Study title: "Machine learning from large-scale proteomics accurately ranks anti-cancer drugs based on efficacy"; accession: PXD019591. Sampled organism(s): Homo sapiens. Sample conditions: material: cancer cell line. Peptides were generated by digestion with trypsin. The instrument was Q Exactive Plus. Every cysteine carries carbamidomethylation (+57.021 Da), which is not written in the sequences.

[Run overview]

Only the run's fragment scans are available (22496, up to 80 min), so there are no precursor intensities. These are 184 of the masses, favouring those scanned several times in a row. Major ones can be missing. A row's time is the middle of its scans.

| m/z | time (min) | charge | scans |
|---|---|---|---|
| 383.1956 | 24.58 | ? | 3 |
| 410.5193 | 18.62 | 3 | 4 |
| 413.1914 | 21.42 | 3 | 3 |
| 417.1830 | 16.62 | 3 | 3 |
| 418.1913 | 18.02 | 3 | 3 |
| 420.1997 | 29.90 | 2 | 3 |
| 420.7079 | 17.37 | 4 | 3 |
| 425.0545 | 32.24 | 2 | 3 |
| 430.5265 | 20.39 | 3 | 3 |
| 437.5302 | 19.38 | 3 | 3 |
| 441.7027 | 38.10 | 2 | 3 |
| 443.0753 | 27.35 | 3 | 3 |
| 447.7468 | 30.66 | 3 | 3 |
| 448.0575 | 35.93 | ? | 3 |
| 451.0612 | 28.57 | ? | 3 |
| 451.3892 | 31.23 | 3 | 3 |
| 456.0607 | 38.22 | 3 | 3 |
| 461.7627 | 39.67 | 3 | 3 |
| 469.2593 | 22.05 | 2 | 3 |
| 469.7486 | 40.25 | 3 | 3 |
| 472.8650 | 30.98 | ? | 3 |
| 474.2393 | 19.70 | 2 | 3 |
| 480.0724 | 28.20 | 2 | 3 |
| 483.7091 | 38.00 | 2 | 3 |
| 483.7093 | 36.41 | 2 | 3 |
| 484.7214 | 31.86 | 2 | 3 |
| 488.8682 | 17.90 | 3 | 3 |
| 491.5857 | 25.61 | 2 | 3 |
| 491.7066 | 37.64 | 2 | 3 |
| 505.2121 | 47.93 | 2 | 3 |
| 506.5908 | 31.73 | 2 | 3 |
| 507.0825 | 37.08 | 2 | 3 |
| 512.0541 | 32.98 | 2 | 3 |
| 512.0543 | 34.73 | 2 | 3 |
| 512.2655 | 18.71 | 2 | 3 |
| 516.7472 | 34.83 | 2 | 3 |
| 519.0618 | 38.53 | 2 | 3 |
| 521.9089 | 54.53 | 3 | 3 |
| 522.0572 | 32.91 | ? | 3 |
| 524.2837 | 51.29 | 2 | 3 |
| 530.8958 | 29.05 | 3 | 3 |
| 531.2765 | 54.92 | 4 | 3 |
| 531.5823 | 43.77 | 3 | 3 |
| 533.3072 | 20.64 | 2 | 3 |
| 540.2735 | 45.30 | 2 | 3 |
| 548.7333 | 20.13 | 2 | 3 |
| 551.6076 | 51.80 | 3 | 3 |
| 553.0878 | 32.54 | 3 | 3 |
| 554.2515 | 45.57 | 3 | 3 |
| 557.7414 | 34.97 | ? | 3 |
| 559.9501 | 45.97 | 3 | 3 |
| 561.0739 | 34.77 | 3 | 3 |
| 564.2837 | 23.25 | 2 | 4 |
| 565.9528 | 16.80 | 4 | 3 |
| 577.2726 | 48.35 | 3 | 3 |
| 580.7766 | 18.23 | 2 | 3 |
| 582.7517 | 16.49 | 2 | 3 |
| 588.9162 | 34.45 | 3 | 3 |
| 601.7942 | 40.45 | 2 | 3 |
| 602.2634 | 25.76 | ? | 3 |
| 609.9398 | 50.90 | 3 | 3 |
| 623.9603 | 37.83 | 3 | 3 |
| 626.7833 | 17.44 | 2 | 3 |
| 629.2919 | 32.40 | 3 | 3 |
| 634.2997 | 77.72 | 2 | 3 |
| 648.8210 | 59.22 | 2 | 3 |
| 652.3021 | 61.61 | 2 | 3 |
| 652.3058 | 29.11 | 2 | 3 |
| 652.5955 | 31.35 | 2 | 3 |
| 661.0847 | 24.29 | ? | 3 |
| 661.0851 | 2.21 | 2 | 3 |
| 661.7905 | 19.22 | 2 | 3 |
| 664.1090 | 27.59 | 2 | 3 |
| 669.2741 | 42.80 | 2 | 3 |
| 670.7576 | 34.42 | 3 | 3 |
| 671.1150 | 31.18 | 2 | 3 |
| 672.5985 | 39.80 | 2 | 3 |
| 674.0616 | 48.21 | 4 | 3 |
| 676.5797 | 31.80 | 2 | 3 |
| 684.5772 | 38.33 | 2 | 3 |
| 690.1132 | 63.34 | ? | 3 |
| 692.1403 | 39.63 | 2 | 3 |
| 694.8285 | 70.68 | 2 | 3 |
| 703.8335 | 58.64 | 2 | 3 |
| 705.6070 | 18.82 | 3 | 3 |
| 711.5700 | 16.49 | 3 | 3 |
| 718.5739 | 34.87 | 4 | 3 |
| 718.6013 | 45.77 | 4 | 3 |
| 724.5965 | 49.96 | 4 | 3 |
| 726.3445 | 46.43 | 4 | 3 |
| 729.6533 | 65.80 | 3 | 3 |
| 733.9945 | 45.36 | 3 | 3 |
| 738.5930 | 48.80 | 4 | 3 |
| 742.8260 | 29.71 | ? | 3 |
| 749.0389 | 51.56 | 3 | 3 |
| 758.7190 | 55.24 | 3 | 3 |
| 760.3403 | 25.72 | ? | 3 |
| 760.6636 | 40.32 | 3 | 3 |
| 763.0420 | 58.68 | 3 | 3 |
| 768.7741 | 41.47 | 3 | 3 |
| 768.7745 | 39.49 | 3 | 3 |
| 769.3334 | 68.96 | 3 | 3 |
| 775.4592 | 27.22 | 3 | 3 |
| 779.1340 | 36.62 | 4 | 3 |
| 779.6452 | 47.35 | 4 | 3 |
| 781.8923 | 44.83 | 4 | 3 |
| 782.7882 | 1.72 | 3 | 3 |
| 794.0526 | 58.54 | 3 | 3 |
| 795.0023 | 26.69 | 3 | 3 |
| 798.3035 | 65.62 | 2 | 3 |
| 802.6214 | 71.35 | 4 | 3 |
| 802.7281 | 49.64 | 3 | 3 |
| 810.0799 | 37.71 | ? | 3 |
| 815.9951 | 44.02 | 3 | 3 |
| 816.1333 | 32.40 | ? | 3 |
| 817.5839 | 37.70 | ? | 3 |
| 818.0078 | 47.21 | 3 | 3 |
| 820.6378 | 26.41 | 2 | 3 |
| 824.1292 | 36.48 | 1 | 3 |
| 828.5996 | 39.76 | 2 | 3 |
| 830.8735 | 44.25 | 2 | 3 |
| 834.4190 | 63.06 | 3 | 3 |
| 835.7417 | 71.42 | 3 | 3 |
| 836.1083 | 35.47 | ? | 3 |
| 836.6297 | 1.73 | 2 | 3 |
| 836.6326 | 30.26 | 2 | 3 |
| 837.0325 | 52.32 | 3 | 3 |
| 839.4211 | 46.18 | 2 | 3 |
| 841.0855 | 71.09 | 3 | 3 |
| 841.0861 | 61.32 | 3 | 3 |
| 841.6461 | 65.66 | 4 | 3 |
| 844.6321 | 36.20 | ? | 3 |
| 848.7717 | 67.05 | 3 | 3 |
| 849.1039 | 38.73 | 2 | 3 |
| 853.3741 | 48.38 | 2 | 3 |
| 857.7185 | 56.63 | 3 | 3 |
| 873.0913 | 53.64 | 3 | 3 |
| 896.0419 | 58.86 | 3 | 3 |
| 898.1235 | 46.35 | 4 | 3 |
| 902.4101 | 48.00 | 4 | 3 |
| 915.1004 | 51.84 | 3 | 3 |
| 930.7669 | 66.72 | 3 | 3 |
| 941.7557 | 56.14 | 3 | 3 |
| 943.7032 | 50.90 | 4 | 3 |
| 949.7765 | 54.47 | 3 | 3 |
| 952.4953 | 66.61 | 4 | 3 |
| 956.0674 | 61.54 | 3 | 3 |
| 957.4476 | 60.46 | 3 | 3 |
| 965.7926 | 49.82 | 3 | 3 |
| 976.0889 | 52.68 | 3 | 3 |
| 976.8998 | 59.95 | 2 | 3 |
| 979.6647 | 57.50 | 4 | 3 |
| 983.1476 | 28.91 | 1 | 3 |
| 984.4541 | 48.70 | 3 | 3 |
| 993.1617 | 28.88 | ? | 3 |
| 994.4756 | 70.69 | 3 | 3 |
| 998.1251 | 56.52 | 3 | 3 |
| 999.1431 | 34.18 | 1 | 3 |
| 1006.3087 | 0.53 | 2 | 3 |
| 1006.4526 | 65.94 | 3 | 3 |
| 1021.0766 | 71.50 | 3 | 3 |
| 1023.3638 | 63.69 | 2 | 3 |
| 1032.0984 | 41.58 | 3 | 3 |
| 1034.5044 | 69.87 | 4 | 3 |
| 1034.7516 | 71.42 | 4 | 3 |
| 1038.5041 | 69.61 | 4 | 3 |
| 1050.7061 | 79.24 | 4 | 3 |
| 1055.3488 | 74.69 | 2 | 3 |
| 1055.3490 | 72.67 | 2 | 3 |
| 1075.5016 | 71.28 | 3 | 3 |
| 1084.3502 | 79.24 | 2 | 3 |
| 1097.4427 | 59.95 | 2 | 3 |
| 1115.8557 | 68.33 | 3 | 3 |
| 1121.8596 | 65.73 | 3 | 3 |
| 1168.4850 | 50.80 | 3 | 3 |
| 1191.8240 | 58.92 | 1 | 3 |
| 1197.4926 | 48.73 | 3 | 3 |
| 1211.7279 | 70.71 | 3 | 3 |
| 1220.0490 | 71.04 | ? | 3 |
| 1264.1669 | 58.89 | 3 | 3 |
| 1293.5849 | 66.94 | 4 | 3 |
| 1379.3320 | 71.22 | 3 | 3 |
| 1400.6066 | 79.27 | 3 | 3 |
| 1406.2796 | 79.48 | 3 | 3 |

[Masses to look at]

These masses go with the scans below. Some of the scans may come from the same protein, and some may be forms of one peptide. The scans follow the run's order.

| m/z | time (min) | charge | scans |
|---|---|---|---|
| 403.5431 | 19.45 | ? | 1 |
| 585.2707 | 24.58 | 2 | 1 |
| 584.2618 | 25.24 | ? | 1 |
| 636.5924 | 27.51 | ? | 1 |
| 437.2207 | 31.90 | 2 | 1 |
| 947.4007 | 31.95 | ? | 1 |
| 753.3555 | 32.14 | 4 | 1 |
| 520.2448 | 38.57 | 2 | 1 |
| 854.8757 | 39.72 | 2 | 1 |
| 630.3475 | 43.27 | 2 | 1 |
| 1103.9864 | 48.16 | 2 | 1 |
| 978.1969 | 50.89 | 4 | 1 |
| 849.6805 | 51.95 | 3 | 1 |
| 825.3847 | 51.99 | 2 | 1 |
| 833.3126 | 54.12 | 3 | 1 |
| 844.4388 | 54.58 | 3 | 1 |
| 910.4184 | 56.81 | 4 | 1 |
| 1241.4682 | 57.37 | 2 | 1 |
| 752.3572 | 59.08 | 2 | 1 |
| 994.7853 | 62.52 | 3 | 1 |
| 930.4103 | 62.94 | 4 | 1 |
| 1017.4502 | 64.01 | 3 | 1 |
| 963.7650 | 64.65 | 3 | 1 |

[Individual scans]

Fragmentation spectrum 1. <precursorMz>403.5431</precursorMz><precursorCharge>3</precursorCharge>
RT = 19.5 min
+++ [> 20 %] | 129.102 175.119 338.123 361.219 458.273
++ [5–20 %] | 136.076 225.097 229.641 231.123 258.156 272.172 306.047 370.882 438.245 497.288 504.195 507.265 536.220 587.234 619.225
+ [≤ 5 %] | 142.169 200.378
Proposed sequence: RT[Phospho]PSTKPSVR
Est. probability: 45%
Next best: RTPS[Phospho]TKPSVR (prob. 30%); RTPST[Phospho]KPSVR (prob. 15%)
The site of the modification is ambiguous.
Source protein: Protein MTSS 1 (MTSS1, O43312)
Identified fragments (top candidate): 175.119 [y1]; 361.219 [y3]; 458.273 [y4]; 229.641 [y4²⁺]; 338.123 [b2]; 504.195 [b4-H2O]; 370.882 [parent-H3PO4³⁺]

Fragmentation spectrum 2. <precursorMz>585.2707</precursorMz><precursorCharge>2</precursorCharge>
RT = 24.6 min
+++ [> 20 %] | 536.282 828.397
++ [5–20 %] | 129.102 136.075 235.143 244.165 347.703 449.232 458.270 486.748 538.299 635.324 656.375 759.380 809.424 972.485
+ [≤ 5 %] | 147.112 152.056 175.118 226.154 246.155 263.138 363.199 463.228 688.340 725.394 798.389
Proposed sequence: VYDRPGAS[Phospho]PK
Est. probability: 99%
Next best: none in contention
Source protein: Nuclear pore complex protein Nup160 (NUP160, Q12769)
Identified fragments: 147.112 [y1]; 244.165 [y2]; 263.138 [b2]; 688.340 [b6]; 759.380 [b7]; 129.102 [y1-H2O]; 226.154 [y2-H2O]; 538.299 [y6-H3PO4]; 347.703 [y7-H3PO4²⁺]; 809.424 [y8-H3PO4]; 972.485 [y9-H3PO4]; 486.748 [y9-H3PO4²⁺]; 828.397 [b8-H3PO4]; 463.228 [b9-H3PO4²⁺]; 235.143 [a2]; 536.282 [parent-H3PO4²⁺]; 136.075 [Y immonium]

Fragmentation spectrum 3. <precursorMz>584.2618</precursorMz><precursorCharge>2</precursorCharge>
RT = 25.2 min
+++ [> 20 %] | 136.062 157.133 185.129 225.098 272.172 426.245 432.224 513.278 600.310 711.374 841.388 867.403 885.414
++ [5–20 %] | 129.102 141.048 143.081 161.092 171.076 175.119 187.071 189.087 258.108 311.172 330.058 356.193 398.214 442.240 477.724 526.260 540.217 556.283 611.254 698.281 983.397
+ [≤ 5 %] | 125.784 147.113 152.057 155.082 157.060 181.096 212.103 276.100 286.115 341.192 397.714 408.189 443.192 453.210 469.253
Proposed sequence: AIGNNSATS[Phospho]PR
Est. probability: 98%
Next best: none in contention
Source protein: TGF-beta-activated kinase 1 and MAP3K7-binding protein 2 (TAB2, Q9NYJ8)
Identified fragments: 175.119 [y1]; 272.172 [y2]; 540.217 [y4]; 611.254 [y5]; 698.281 [y6]; 983.397 [y9]; 185.129 [b2]; 356.193 [b4]; 341.192 [y3-H3PO4]; 442.240 [y4-H3PO4]; 513.278 [y5-H3PO4]; 600.310 [y6-H3PO4]; 885.414 [y9-H3PO4]; 453.210 [b5-NH3]; 157.133 [a2]; 286.115 [internal-GNN]

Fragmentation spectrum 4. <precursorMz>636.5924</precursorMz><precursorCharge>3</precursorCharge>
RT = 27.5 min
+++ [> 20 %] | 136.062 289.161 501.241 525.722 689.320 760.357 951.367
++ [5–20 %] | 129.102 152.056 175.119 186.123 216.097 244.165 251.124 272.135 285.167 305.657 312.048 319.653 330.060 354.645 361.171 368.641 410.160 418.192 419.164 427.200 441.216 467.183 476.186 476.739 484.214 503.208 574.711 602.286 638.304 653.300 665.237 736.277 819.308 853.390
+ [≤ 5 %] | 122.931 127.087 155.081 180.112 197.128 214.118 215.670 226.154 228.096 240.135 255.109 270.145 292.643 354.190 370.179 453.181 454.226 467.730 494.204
Proposed sequence: RQS[Phospho]SGS[Phospho]ATNVASTPDNR
Est. probability: 55%
Next best: RQSS[Phospho]GS[Phospho]ATNVASTPDNR (prob. 35%); RQS[Phospho]S[Phospho]GSATNVASTPDNR (prob. 10%)
The site of the modification is ambiguous.
Source protein: CLIP-associating protein 1 (CLASP1, Q7Z460)
Identified fragments (top candidate): 175.119 [y1]; 289.161 [y2]; 501.241 [y4]; 251.124 [y4²⁺]; 602.286 [y5]; 689.320 [y6]; 760.357 [y7]; 285.167 [b2]; 574.711 [b10²⁺]; 272.135 [y2-NH3]; 484.214 [y4-NH3]; 292.643 [y5-H2O²⁺]; 354.190 [b3-H3PO4]; 441.216 [b4-H3PO4]; 665.237 [b6-H3PO4]; 736.277 [b7-H3PO4]; 368.641 [b7-H3PO4²⁺]; 419.164 [b8-H3PO4²⁺]; 951.367 [b9-H3PO4]; 476.186 [b9-H3PO4²⁺]; 525.722 [b10-H3PO4²⁺]; 186.123 [internal-NV-CO]; 214.118 [internal-NV]; 216.097 [internal-TN]

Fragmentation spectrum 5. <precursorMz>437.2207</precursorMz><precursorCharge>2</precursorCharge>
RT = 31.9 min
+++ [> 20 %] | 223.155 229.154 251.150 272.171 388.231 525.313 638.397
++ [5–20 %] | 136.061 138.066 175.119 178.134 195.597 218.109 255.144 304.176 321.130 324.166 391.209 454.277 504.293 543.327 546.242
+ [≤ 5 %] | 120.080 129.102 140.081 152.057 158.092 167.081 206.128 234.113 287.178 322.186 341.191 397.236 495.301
Proposed sequence: HIALS[Phospho]PR
Est. probability: 60%
Next best: HLALS[Phospho]PR (prob. 40%)
Mass alone cannot separate the I and L versions.
Source protein: DNA-directed RNA polymerase I subunit RPA43 (POLR1F, Q3B726) (or a close relative)
Identified fragments (top candidate): 175.119 [y1]; 272.171 [y2]; 251.150 [b2]; 322.186 [b3]; 158.092 [y1-NH3]; 255.144 [y2-NH3]; 341.191 [y3-H3PO4]; 454.277 [y4-H3PO4]; 525.313 [y5-H3PO4]; 638.397 [y6-H3PO4]; 304.176 [b3-H2O]; 504.293 [b5-H3PO4]; 223.155 [a2]; 388.231 [parent-H3PO4²⁺]

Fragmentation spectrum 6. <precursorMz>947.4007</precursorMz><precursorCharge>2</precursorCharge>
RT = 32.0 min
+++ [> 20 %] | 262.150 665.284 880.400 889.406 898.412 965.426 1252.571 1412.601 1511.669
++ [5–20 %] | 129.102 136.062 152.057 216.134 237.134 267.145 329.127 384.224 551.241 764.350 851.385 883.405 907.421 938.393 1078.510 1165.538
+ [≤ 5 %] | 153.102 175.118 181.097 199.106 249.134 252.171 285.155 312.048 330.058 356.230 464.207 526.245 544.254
Proposed sequence: KSS[Phospho]VCSSLNSVNSSDSR
Est. probability: 85%
Next best: KS[Phospho]SVCSSLNSVNSSDSR (prob. 15%)
The site of the modification is ambiguous.
Source protein: Protein MTSS 1 (MTSS1, O43312)
Identified fragments (top candidate): 175.118 [y1]; 262.150 [y2]; 464.207 [y4]; 551.241 [y5]; 665.284 [y6]; 764.350 [y7]; 851.385 [y8]; 965.426 [y9]; 1078.510 [y10]; 1165.538 [y11]; 1252.571 [y12]; 1412.601 [y13]; 1511.669 [y14]; 216.134 [b2]; 199.106 [b2-NH3]; 285.155 [b3-H3PO4]; 384.224 [b4-H3PO4]; 544.254 [b5-H3PO4]; 898.412 [parent-H3PO4²⁺]; 938.393 [parent-H2O²⁺]

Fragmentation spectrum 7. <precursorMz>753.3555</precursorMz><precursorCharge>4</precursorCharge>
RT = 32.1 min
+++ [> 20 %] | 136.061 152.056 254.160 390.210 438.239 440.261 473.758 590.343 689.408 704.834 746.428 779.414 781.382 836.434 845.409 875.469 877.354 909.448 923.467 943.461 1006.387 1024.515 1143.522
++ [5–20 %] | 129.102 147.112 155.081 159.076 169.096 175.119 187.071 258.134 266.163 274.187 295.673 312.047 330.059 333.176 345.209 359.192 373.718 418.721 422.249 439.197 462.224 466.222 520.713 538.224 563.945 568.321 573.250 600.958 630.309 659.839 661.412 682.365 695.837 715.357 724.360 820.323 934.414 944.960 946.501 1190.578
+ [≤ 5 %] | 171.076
Proposed sequence: no reliable match

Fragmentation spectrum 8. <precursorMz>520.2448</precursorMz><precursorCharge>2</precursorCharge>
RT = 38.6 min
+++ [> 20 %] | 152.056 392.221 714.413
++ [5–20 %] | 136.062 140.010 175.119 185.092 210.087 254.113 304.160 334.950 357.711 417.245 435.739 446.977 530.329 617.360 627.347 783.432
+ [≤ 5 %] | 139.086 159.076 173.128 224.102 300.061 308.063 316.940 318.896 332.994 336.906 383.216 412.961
Proposed sequence: ASS[Phospho]PSLIER
Est. probability: 99%
Next best: none in contention
Source protein: Uncharacterized protein C1orf226 (C1orf226, A1L170)
Identified fragments: 175.119 [y1]; 304.160 [y2]; 417.245 [y3]; 530.329 [y4]; 617.360 [y5]; 714.413 [y6]; 357.711 [y6²⁺]; 159.076 [b2]; 783.432 [y7-H3PO4]; 392.221 [y7-H3PO4²⁺]; 435.739 [y8-H3PO4²⁺]; 308.063 [b3-H2O]; 185.092 [internal-PS]

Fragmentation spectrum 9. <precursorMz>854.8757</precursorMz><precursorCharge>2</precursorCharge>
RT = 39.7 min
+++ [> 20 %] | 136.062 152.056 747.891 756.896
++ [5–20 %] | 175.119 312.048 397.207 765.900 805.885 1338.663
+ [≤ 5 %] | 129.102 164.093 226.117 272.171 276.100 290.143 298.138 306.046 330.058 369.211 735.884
Proposed sequence: [Gln->pyro-Glu]-QSVVY[Phospho]GGKS[Phospho]TIRDR
Est. probability: 35%
Next best: [Gln->pyro-Glu]-QSVVYGGKS[Phospho]T[Phospho]IRDR (prob. 30%); [Gln->pyro-Glu]-QSVVY[Phospho]GGKST[Phospho]IRDR (prob. 20%)
The site of the modification is ambiguous.
Source protein: U4/U6 small nuclear ribonucleoprotein Prp31 (PRPF31, Q8WWY3)
Identified fragments (top candidate): 175.119 [y1]; 290.143 [y2]; 298.138 [b3]; 397.207 [b4]; 369.211 [a4]; 805.885 [parent-H3PO4²⁺]

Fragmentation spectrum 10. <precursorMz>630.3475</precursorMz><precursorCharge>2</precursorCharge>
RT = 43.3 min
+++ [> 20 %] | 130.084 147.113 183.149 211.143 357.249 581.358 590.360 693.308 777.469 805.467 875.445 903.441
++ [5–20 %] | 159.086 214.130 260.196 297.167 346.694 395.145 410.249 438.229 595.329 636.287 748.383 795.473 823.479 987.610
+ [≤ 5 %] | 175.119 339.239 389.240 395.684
Proposed sequence: RGT[Phospho]IGAGPIPIK
Est. probability: 99%
Next best: none in contention
Source protein: Protein MTSS 1 (MTSS1, O43312)
Identified fragments: 147.113 [y1]; 260.196 [y2]; 357.249 [y3]; 214.130 [b2]; 395.145 [b3]; 636.287 [b6]; 693.308 [b7]; 395.684 [b8²⁺]; 903.441 [b9]; 339.239 [y3-H2O]; 297.167 [b3-H3PO4]; 410.249 [b4-H3PO4]; 595.329 [b7-H3PO4]; 346.694 [b8-H3PO4²⁺]; 805.467 [b9-H3PO4]; 875.445 [a9]; 581.358 [parent-H3PO4²⁺]; 183.149 [internal-PI-CO]; 211.143 [internal-PI]

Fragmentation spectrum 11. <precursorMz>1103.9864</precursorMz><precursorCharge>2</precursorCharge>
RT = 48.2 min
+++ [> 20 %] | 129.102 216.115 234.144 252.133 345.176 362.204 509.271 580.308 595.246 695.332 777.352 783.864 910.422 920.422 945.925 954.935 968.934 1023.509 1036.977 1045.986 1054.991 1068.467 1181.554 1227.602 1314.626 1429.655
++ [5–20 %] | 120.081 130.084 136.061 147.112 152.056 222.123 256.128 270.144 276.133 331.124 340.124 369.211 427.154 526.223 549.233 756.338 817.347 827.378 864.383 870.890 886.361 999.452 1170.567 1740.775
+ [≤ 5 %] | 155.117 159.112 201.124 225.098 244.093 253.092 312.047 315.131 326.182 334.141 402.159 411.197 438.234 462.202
Proposed sequence: LSS[Phospho]VSSHDSGFISQDAFQSK
Est. probability: 99%
Next best: none in contention
Source protein: Protein MTSS 1 (MTSS1, O43312)
Identified fragments: 147.112 [y1]; 234.144 [y2]; 362.204 [y3]; 509.271 [y4]; 580.308 [y5]; 695.332 [y6]; 910.422 [y8]; 1023.509 [y9]; 1170.567 [y10]; 1227.602 [y11]; 1314.626 [y12]; 1429.655 [y13]; 783.864 [y14²⁺]; 827.378 [y15²⁺]; 1740.775 [y16]; 870.890 [y16²⁺]; 920.422 [y17²⁺]; 201.124 [b2]; 129.102 [y1-H2O]; 130.084 [y1-NH3]; 345.176 [y3-NH3]; 954.935 [y18-H3PO4²⁺]; 270.144 [b3-H3PO4]; 369.211 [b4-H3PO4]; 340.124 [a3]; 1054.991 [parent-H3PO4²⁺]; 225.098 [internal-SH]; 244.093 [internal-QD]; 253.092 [internal-HD]; 276.133 [internal-FQ]; 315.131 [internal-QDA]; 331.124 [internal-SQD]; 334.141 [internal-DAF]; 402.159 [internal-SQDA]; 411.197 [internal-VSSH]; 427.154 [internal-SSHD]; 120.081 [F immonium]

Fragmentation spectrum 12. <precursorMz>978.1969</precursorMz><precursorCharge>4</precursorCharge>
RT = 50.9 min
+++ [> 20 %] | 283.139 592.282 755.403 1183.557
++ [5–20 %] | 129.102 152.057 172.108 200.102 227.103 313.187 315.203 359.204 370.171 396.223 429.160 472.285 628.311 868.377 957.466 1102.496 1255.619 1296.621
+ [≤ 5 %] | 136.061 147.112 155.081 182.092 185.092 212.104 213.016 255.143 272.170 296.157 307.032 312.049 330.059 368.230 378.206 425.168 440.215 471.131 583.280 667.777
Proposed sequence: QAIPESEAEDQEREPPSATVS[Phospho]PGQIPESDPADLSPR
Est. probability: 55%
Next best: QAIPES[Phospho]EAEDQEREPPSATVSPGQIPESDPADLSPR (prob. 15%); QAIPESEAEDQEREPPS[Phospho]ATVSPGQIPESDPADLSPR (prob. 10%); QAIPESEAEDQEREPPSAT[Phospho]VSPGQIPESDPADLSPR (prob. 5%)
The site of the modification is ambiguous.
Source protein: Protein MTSS 1 (MTSS1, O43312)
Identified fragments (top candidate): 272.170 [y2]; 359.204 [y3]; 472.285 [y4]; 755.403 [y7]; 378.206 [y7²⁺]; 957.466 [y9]; 1183.557 [y11]; 592.282 [y11²⁺]; 1296.621 [y12]; 200.102 [b2]; 313.187 [b3]; 255.143 [y2-NH3]; 583.280 [y11-H2O²⁺]; 182.092 [b2-H2O]; 296.157 [b3-NH3]; 172.108 [a2]; 155.081 [internal-PG]; 185.092 [internal-PS]; 227.103 [internal-PE]; 283.139 [internal-PGQ]; 396.223 [internal-PGQI]; 429.160 [internal-PESD]

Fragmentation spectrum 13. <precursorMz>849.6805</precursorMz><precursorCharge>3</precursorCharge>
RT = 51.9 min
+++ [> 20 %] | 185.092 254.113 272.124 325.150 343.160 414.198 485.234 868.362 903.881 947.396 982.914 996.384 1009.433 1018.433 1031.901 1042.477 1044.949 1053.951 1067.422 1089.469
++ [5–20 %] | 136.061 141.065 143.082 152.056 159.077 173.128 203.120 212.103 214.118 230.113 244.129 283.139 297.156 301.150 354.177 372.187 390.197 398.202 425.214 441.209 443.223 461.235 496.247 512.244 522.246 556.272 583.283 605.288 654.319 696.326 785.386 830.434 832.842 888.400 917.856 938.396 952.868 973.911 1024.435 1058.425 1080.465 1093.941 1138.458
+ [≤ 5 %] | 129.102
Proposed sequence: AASAAAASAAAASAAS[Phospho]GS[Phospho]PGPGEGSAGGEK
Est. probability: 30%
Next best: AASAAAASAAAAS[Phospho]AASGS[Phospho]PGPGEGSAGGEK (prob. 25%); AASAAAAS[Phospho]AAAASAASGS[Phospho]PGPGEGSAGGEK (prob. 20%); AASAAAASAAAAS[Phospho]AAS[Phospho]GSPGPGEGSAGGEK (prob. 5%)
The site of the modification is ambiguous.
Source protein: Transcription intermediary factor 1-beta (TRIM28, Q13263)
Identified fragments (top candidate): 390.197 [y4]; 461.235 [y5]; 605.288 [y7]; 888.400 [y10]; 1042.477 [y12]; 143.082 [b2]; 230.113 [b3]; 301.150 [b4]; 372.187 [b5]; 443.223 [b6]; 129.102 [y1-H2O]; 212.103 [b3-H2O]; 283.139 [b4-H2O]; 354.177 [b5-H2O]; 425.214 [b6-H2O]; 496.247 [b7-H2O]; 583.283 [b8-H2O]; 654.319 [b9-H2O]

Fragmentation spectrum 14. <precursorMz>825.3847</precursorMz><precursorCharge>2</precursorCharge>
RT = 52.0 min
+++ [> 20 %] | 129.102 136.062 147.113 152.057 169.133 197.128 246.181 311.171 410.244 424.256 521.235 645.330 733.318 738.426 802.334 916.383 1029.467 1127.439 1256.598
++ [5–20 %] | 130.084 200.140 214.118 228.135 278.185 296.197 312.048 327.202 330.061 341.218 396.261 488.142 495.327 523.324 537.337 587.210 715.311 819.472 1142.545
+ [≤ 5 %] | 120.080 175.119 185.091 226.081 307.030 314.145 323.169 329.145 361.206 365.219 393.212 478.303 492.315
Proposed sequence: VPVNLLNS[Phospho]PDCDVK
Est. probability: 99%
Next best: none in contention
Source protein: Dual specificity protein kinase TTK (TTK, P33981)
Identified fragments: 147.113 [y1]; 246.181 [y2]; 361.206 [y3]; 521.235 [y4]; 733.318 [y6]; 1127.439 [y9]; 197.128 [b2]; 296.197 [b3]; 410.244 [b4]; 523.324 [b5]; 129.102 [y1-H2O]; 130.084 [y1-NH3]; 715.311 [y6-H2O]; 802.334 [y7-H3PO4]; 916.383 [y8-H3PO4]; 1029.467 [y9-H3PO4]; 1142.545 [y10-H3PO4]; 1256.598 [y11-H3PO4]; 278.185 [b3-H2O]; 393.212 [b4-NH3]; 819.472 [b8-H3PO4]; 169.133 [a2]; 495.327 [a5]; 200.140 [internal-NL-CO]; 214.118 [internal-VN]; 228.135 [internal-NL]; 311.171 [internal-PVN]; 327.202 [internal-VNL]; 341.218 [internal-NLL]; 424.256 [internal-PVNL]; 488.142 [internal-PDCD]; 537.337 [internal-PVNLL]; 587.210 [internal-PDCDV]

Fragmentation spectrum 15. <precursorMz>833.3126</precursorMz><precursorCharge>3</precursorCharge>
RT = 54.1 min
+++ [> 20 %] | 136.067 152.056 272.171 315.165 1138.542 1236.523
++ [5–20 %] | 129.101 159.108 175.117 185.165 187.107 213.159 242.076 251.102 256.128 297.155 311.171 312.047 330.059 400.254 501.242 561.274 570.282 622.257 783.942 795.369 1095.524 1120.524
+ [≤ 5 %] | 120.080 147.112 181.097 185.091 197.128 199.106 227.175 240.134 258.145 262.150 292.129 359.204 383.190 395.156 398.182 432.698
Proposed sequence: GSDYSWSYQT[Phospho]PPSS[Phospho]PSTTM[Oxidation]SR
Est. probability: 40%
Next best: GSDYS[Phospho]WSYQTPPSS[Phospho]PSTTM[Oxidation]SR (prob. 15%); GS[Phospho]DYSWSYQTPPSS[Phospho]PSTTM[Oxidation]SR (prob. 15%); GSDYSWS[Phospho]YQTPPSS[Phospho]PSTTM[Oxidation]SR (prob. 10%)
The site of the modification is ambiguous.
Source protein: Protein MTSS 1 (MTSS1, O43312)
Identified fragments (top candidate): 175.117 [y1]; 262.150 [y2]; 795.369 [y7]; 398.182 [y7²⁺]; 622.257 [y11²⁺]; 432.698 [y8-H3PO4²⁺]; 242.076 [b3-H2O]

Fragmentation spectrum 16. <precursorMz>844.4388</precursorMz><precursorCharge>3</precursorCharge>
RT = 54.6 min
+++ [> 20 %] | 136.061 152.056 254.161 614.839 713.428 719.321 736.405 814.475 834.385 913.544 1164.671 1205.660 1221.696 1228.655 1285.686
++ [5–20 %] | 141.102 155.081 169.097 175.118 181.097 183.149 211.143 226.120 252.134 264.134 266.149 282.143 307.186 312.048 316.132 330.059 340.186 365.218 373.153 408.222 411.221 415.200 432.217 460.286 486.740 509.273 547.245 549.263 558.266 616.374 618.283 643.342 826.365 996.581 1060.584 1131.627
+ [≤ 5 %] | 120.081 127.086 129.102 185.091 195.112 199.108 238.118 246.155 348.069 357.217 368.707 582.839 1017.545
Proposed sequence: RPAS[Phospho]TAGLPTTLGPAM[Oxidation]VTPGVATIR
Est. probability: 65%
Next best: RPAST[Phospho]AGLPTTLGPAM[Oxidation]VTPGVATIR (prob. 30%)
The site of the modification is ambiguous.
Source protein: Protein MTSS 1 (MTSS1, O43312)
Identified fragments (top candidate): 175.118 [y1]; 460.286 [y4]; 616.374 [y6]; 713.428 [y7]; 357.217 [y7²⁺]; 814.475 [y8]; 913.544 [y9]; 1060.584 [y10]; 1131.627 [y11]; 1228.655 [y12]; 614.839 [y12²⁺]; 1285.686 [y13]; 643.342 [y13²⁺]; 254.161 [b2]; 834.385 [b8]; 996.581 [y10-CH4SO]; 1164.671 [y12-CH4SO]; 582.839 [y12-CH4SO²⁺]; 1221.696 [y13-CH4SO]; 307.186 [b3-H2O]; 736.405 [b8-H3PO4]; 368.707 [b8-H3PO4²⁺]; 558.266 [b11-H2O²⁺]; 1205.660 [b13-H3PO4]; 127.086 [internal-GP-CO]; 141.102 [internal-PA-CO]; 155.081 [internal-GP]; 169.097 [internal-PA]; 181.097 [internal-PT-H2O]; 183.149 [internal-LP-CO]; 199.108 [internal-PT]; 211.143 [internal-LP]; 316.132 [internal-PAM[Oxidation]]; 373.153 [internal-GPAM[Oxidation]]; 415.200 [internal-PAM[Oxidation]V]

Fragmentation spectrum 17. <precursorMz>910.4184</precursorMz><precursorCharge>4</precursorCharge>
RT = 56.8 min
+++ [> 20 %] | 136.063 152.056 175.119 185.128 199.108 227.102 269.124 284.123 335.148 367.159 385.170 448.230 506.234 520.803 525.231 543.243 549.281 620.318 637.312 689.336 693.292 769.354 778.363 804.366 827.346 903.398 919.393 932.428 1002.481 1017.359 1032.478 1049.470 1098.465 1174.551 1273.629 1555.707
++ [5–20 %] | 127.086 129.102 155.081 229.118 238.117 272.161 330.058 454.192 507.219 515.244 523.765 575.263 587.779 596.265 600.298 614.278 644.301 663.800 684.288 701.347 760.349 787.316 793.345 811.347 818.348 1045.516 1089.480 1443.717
Proposed sequence: LASPSGSTSSGLEVVAPEGTSAPGGGPGTLDDS[Phospho]ATICR
Est. probability: 99%
Next best: none in contention
Source protein: Transcription intermediary factor 1-beta (TRIM28, Q13263)
Identified fragments: 175.119 [y1]; 335.148 [y2]; 448.230 [y3]; 549.281 [y4]; 620.318 [y5]; 787.316 [y6]; 693.292 [y12²⁺]; 827.346 [y16²⁺]; 1098.465 [y22²⁺]; 185.128 [b2]; 272.161 [b3]; 600.298 [b7]; 701.347 [b8]; 932.428 [b11]; 1045.516 [b12]; 1174.551 [b13]; 1273.629 [b14]; 689.336 [y6-H3PO4]; 804.366 [y7-H3PO4]; 919.393 [y8-H3PO4]; 1032.478 [y9-H3PO4]; 644.301 [y12-H3PO4²⁺]; 684.288 [y12-H2O²⁺]; 1555.707 [y16-H3PO4]; 778.363 [y16-H3PO4²⁺]; 818.348 [y16-H2O²⁺]; 1049.470 [y22-H3PO4²⁺]; 127.086 [internal-PG-CO]; 155.081 [internal-PG]; 199.108 [internal-PE-CO]; 227.102 [internal-PE]; 229.118 [internal-EV]; 269.124 [internal-PGGG]; 284.123 [internal-PEG]; 385.170 [internal-PEGT]; 543.243 [internal-PEGTSA]

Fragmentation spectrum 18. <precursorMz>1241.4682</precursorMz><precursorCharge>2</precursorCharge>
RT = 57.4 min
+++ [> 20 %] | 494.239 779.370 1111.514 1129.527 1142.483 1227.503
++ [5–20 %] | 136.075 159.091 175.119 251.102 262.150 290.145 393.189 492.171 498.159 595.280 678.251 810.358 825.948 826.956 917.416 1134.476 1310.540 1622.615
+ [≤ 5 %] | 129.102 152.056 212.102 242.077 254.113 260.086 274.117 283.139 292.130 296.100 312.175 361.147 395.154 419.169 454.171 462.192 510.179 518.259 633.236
Proposed sequence: GSDYSWSYQT[Phospho]PPSS[Phospho]PSTTMSR
Est. probability: 80%
Next best: GSDYSWSYQT[Phospho]PPS[Phospho]SPSTTMSR (prob. 10%); GSDYSWS[Phospho]YQTPPSS[Phospho]PSTTMSR (prob. 5%)
The site of the modification is ambiguous.
Source protein: Protein MTSS 1 (MTSS1, O43312)
Identified fragments (top candidate): 175.119 [y1]; 262.150 [y2]; 393.189 [y3]; 494.239 [y4]; 595.280 [y5]; 779.370 [y7]; 1227.503 [y11]; 260.086 [b3]; 510.179 [b5]; 1129.527 [y11-H3PO4]; 1310.540 [y12-H3PO4]; 242.077 [b3-H2O]; 492.171 [b5-H2O]; 678.251 [b6-H2O]; 251.102 [internal-YS]; 274.117 [internal-SW]; 292.130 [internal-YQ]; 361.147 [internal-SWS]; 136.075 [Y immonium]; 159.091 [W immonium]

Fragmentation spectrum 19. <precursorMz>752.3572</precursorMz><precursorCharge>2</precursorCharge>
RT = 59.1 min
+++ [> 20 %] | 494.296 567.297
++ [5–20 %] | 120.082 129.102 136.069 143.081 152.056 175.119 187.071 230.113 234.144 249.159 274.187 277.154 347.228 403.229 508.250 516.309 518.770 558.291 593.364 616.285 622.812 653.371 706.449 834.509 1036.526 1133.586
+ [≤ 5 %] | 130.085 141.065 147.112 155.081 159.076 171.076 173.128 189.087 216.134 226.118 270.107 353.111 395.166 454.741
Proposed sequence: ADTS[Phospho]SQGALVFLSK
Est. probability: 40%
Next best: ADTSS[Phospho]QGALVFLSK (prob. 35%); ADT[Phospho]SSQGALVFLSK (prob. 20%)
The site of the modification is ambiguous.
Source protein: FMR1-interacting protein NUFIP2 (NUFIP2, Q7Z417)
Identified fragments (top candidate): 147.112 [y1]; 234.144 [y2]; 347.228 [y3]; 494.296 [y4]; 593.364 [y5]; 706.449 [y6]; 834.509 [y8]; 187.071 [b2]; 129.102 [y1-H2O]; 130.085 [y1-NH3]; 216.134 [y2-H2O]; 270.107 [b3-H2O]; 159.076 [a2]; 120.082 [F immonium]

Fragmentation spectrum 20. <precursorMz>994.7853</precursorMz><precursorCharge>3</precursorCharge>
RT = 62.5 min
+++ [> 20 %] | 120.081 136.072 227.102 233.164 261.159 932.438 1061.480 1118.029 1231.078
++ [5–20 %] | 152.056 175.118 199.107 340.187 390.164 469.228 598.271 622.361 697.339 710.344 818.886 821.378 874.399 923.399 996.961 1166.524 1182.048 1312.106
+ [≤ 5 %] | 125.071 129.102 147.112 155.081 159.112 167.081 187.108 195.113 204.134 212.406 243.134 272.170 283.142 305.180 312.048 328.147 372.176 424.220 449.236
Proposed sequence: IFYPEIEEVQALDDTERGS[Phospho]GGFGSTGK
Est. probability: 55%
Next best: IFYPEIEEVQALDDT[Phospho]ERGSGGFGSTGK (prob. 35%)
The site of the modification is ambiguous.
Source protein: Deoxyuridine 5'-triphosphate nucleotidohydrolase, mitochondrial (DUT, P33316)
Identified fragments (top candidate): 147.112 [y1]; 204.134 [y2]; 305.180 [y3]; 449.236 [y5]; 710.344 [y8]; 261.159 [b2]; 424.220 [b3]; 129.102 [y1-H2O]; 187.108 [y2-NH3]; 818.886 [y17-H3PO4²⁺]; 932.438 [y19-H3PO4²⁺]; 996.961 [y20-H3PO4²⁺]; 1061.480 [y21-H3PO4²⁺]; 1118.029 [y22-H3PO4²⁺]; 1231.078 [y24-H3PO4²⁺]; 233.164 [a2]; 199.107 [internal-PE-CO]; 227.102 [internal-PE]; 243.134 [internal-EI]; 340.187 [internal-PEI]; 372.176 [internal-EIE]; 390.164 [internal-YPE]; 469.228 [internal-PEIE]; 598.271 [internal-PEIEE]; 697.339 [internal-PEIEEV]; 120.081 [F immonium]

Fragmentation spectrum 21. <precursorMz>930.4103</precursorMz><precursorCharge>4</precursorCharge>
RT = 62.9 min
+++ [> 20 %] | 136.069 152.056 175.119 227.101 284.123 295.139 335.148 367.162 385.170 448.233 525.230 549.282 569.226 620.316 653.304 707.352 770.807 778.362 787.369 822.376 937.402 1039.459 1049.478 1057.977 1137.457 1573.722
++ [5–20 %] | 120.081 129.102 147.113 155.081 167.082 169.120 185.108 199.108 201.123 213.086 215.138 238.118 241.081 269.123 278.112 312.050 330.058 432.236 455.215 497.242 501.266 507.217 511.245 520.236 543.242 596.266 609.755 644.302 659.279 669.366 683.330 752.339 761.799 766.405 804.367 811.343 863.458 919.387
Proposed sequence: LAS[Phospho]PSGSTSSGLEVVAPEGT[Phospho]SAPGGGPGTLDDSATICR
Est. probability: 10%
Next best: LAS[Phospho]PSGSTSSGLEVVAPEGTS[Phospho]APGGGPGTLDDSATICR (prob. 5%); LAS[Phospho]PSGSTSS[Phospho]GLEVVAPEGTSAPGGGPGTLDDSATICR (prob. 5%); LAS[Phospho]PSGSTS[Phospho]SGLEVVAPEGTSAPGGGPGTLDDSATICR (prob. 5%)
The site of the modification is ambiguous.
Source protein: Transcription intermediary factor 1-beta (TRIM28, Q13263), if the peptide is right
Identified fragments (top candidate): 175.119 [y1]; 335.148 [y2]; 448.233 [y3]; 549.282 [y4]; 620.316 [y5]; 707.352 [y6]; 822.376 [y7]; 937.402 [y8]; 653.304 [y12²⁺]; 1573.722 [y16]; 787.369 [y16²⁺]; 804.367 [y7-H2O]; 919.387 [y8-H2O]; 596.266 [y11-NH3²⁺]; 644.302 [y12-H2O²⁺]; 778.362 [y16-H2O²⁺]; 1049.478 [y22-H3PO4²⁺]; 683.330 [b8-H3PO4]; 155.081 [internal-PG]; 199.108 [internal-PE-CO]; 215.138 [internal-TL]; 227.101 [internal-PE]; 269.123 [internal-PGGG]; 284.123 [internal-PEG]

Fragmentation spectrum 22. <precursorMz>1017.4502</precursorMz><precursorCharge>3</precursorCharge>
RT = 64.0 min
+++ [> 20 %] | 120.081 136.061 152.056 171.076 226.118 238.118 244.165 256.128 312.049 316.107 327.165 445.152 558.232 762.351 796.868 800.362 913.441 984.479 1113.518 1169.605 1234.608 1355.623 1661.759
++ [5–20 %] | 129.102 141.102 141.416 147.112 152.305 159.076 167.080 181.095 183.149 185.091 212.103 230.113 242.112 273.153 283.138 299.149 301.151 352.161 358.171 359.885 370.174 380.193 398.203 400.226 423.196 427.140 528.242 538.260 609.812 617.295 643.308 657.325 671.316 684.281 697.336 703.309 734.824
Proposed sequence: STAPSAAASASASAAASS[Phospho]PAGGGAEALELLEHC
Est. probability: 40%
Next best: S[Phospho]TAPSAAASASASAAASSPAGGGAEALELLEHC (prob. 15%); STAPSAAAS[Phospho]ASASAAASSPAGGGAEALELLEHC (prob. 10%); STAPSAAASAS[Phospho]ASAAASSPAGGGAEALELLEHC (prob. 5%)
The site of the modification is ambiguous.
Source protein: Transcription intermediary factor 1-beta (TRIM28, Q13263), if the peptide is right
Identified fragments (top candidate): 316.107 [y2]; 445.152 [y3]; 558.232 [y4]; 671.316 [y5]; 800.362 [y6]; 913.441 [y7]; 984.479 [y8]; 1113.518 [y9]; 1355.623 [y13]; 427.140 [y3-H2O]; 796.868 [y16-H3PO4²⁺]; 171.076 [b2-H2O]; 242.112 [b3-H2O]; 212.103 [internal-SAA-H2O]; 226.118 [internal-PAG]; 230.113 [internal-SAA]; 238.118 [internal-APS-H2O]; 256.128 [internal-APS]; 283.138 [internal-PAGG]; 301.151 [internal-SAAA]; 327.165 [internal-APSA]; 380.193 [internal-LEH]; 398.203 [internal-PSAAA]

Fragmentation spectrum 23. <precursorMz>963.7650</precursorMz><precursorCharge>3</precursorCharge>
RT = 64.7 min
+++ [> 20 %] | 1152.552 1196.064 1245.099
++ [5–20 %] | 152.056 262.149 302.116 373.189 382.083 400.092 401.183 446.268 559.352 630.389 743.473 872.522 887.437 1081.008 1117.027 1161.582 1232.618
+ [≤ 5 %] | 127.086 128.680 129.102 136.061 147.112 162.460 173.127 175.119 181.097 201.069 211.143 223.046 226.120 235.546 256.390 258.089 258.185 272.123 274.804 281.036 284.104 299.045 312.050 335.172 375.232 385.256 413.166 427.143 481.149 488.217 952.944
Proposed sequence: S[Phospho]MTVSAATRPGEEMEACEELALALSR
Est. probability: 98%
Next best: none in contention
Source protein: Protein MTSS 1 (MTSS1, O43312)
Identified fragments: 175.119 [y1]; 262.149 [y2]; 375.232 [y3]; 446.268 [y4]; 559.352 [y5]; 630.389 [y6]; 743.473 [y7]; 872.522 [y8]; 1161.582 [y10]; 1232.618 [y11]; 952.944 [y17²⁺]; 1117.027 [y20²⁺]; 1152.552 [y21²⁺]; 1196.064 [y22²⁺]; 299.045 [b2]; 400.092 [b3]; 201.069 [b2-H3PO4]; 281.036 [b2-H2O]; 302.116 [b3-H3PO4]; 382.083 [b3-H2O]; 401.183 [b4-H3PO4]; 481.149 [b4-H2O]; 488.217 [b5-H3PO4]; 887.437 [b9-H3PO4]; 413.166 [internal-PGEE]

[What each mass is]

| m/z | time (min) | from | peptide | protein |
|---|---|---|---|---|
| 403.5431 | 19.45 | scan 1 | RT[Phospho]PSTKPSVR (site uncertain) | MTSS1 |
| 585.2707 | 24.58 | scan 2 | VYDRPGAS[Phospho]PK | NUP160 |
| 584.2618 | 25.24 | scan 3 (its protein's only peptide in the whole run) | AIGNNSATS[Phospho]PR | TAB2 (rests on one peptide) |
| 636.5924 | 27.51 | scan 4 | RQS[Phospho]SGS[Phospho]ATNVASTPDNR (site uncertain) | CLASP1 |
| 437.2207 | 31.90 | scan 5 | HIALS[Phospho]PR (I or L uncertain) | POLR1F (or a close relative) |
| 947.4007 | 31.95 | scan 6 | KSS[Phospho]VCSSLNSVNSSDSR (site uncertain) | MTSS1 |
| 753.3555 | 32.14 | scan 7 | unlabelled | - |
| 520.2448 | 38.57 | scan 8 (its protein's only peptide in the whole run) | ASS[Phospho]PSLIER | C1orf226 (rests on one peptide) |
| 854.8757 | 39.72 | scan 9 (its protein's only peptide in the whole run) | [Gln->pyro-Glu]-QSVVY[Phospho]GGKS[Phospho]TIRDR (site uncertain) | PRPF31 (rests on one peptide) |
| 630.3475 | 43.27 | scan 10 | RGT[Phospho]IGAGPIPIK | MTSS1 |
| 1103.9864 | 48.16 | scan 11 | LSS[Phospho]VSSHDSGFISQDAFQSK | MTSS1 |
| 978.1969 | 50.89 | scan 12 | QAIPESEAEDQEREPPSATVS[Phospho]PGQIPESDPADLSPR (site uncertain) | MTSS1 |
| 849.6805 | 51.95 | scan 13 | AASAAAASAAAASAAS[Phospho]GS[Phospho]PGPGEGSAGGEK (site uncertain) | TRIM28 |
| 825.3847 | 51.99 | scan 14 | VPVNLLNS[Phospho]PDCDVK | TTK |
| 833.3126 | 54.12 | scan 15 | GSDYSWSYQT[Phospho]PPSS[Phospho]PSTTM[Oxidation]SR (site uncertain) | MTSS1 |
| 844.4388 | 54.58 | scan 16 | RPAS[Phospho]TAGLPTTLGPAM[Oxidation]VTPGVATIR (site uncertain) | MTSS1 |
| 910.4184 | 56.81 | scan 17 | LASPSGSTSSGLEVVAPEGTSAPGGGPGTLDDS[Phospho]ATICR | TRIM28 |
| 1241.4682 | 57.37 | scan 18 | GSDYSWSYQT[Phospho]PPSS[Phospho]PSTTMSR (site uncertain) | MTSS1 |
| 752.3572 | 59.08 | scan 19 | ADTS[Phospho]SQGALVFLSK (site uncertain) | NUFIP2 |
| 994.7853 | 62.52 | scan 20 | IFYPEIEEVQALDDTERGS[Phospho]GGFGSTGK (site uncertain) | DUT |
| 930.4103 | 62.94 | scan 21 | LAS[Phospho]PSGSTSSGLEVVAPEGT[Phospho]SAPGGGPGTLDDSATICR (only a guess) | TRIM28, if the peptide is right |
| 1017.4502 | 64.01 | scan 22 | STAPSAAASASASAAASS[Phospho]PAGGGAEALELLEHC (only a guess) | TRIM28, if the peptide is right |
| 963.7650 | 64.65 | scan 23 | S[Phospho]MTVSAATRPGEEMEACEELALALSR | MTSS1 |

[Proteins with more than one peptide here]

- Scans 1, 6, 10, 11, 12, 15, 16, 18 and 23: 8 peptides of Protein MTSS 1 (MTSS1, O43312). These scans cover residues 249-286, 314-333, 460-485, 566-612 and 688-723 of its 755 residues.
- Scans 13 and 17: 2 peptides of Transcription intermediary factor 1-beta (TRIM28, Q13263). These scans cover residues 2-31 and 592-629 of its 835 residues. Scans 21 and 22 may belong here too.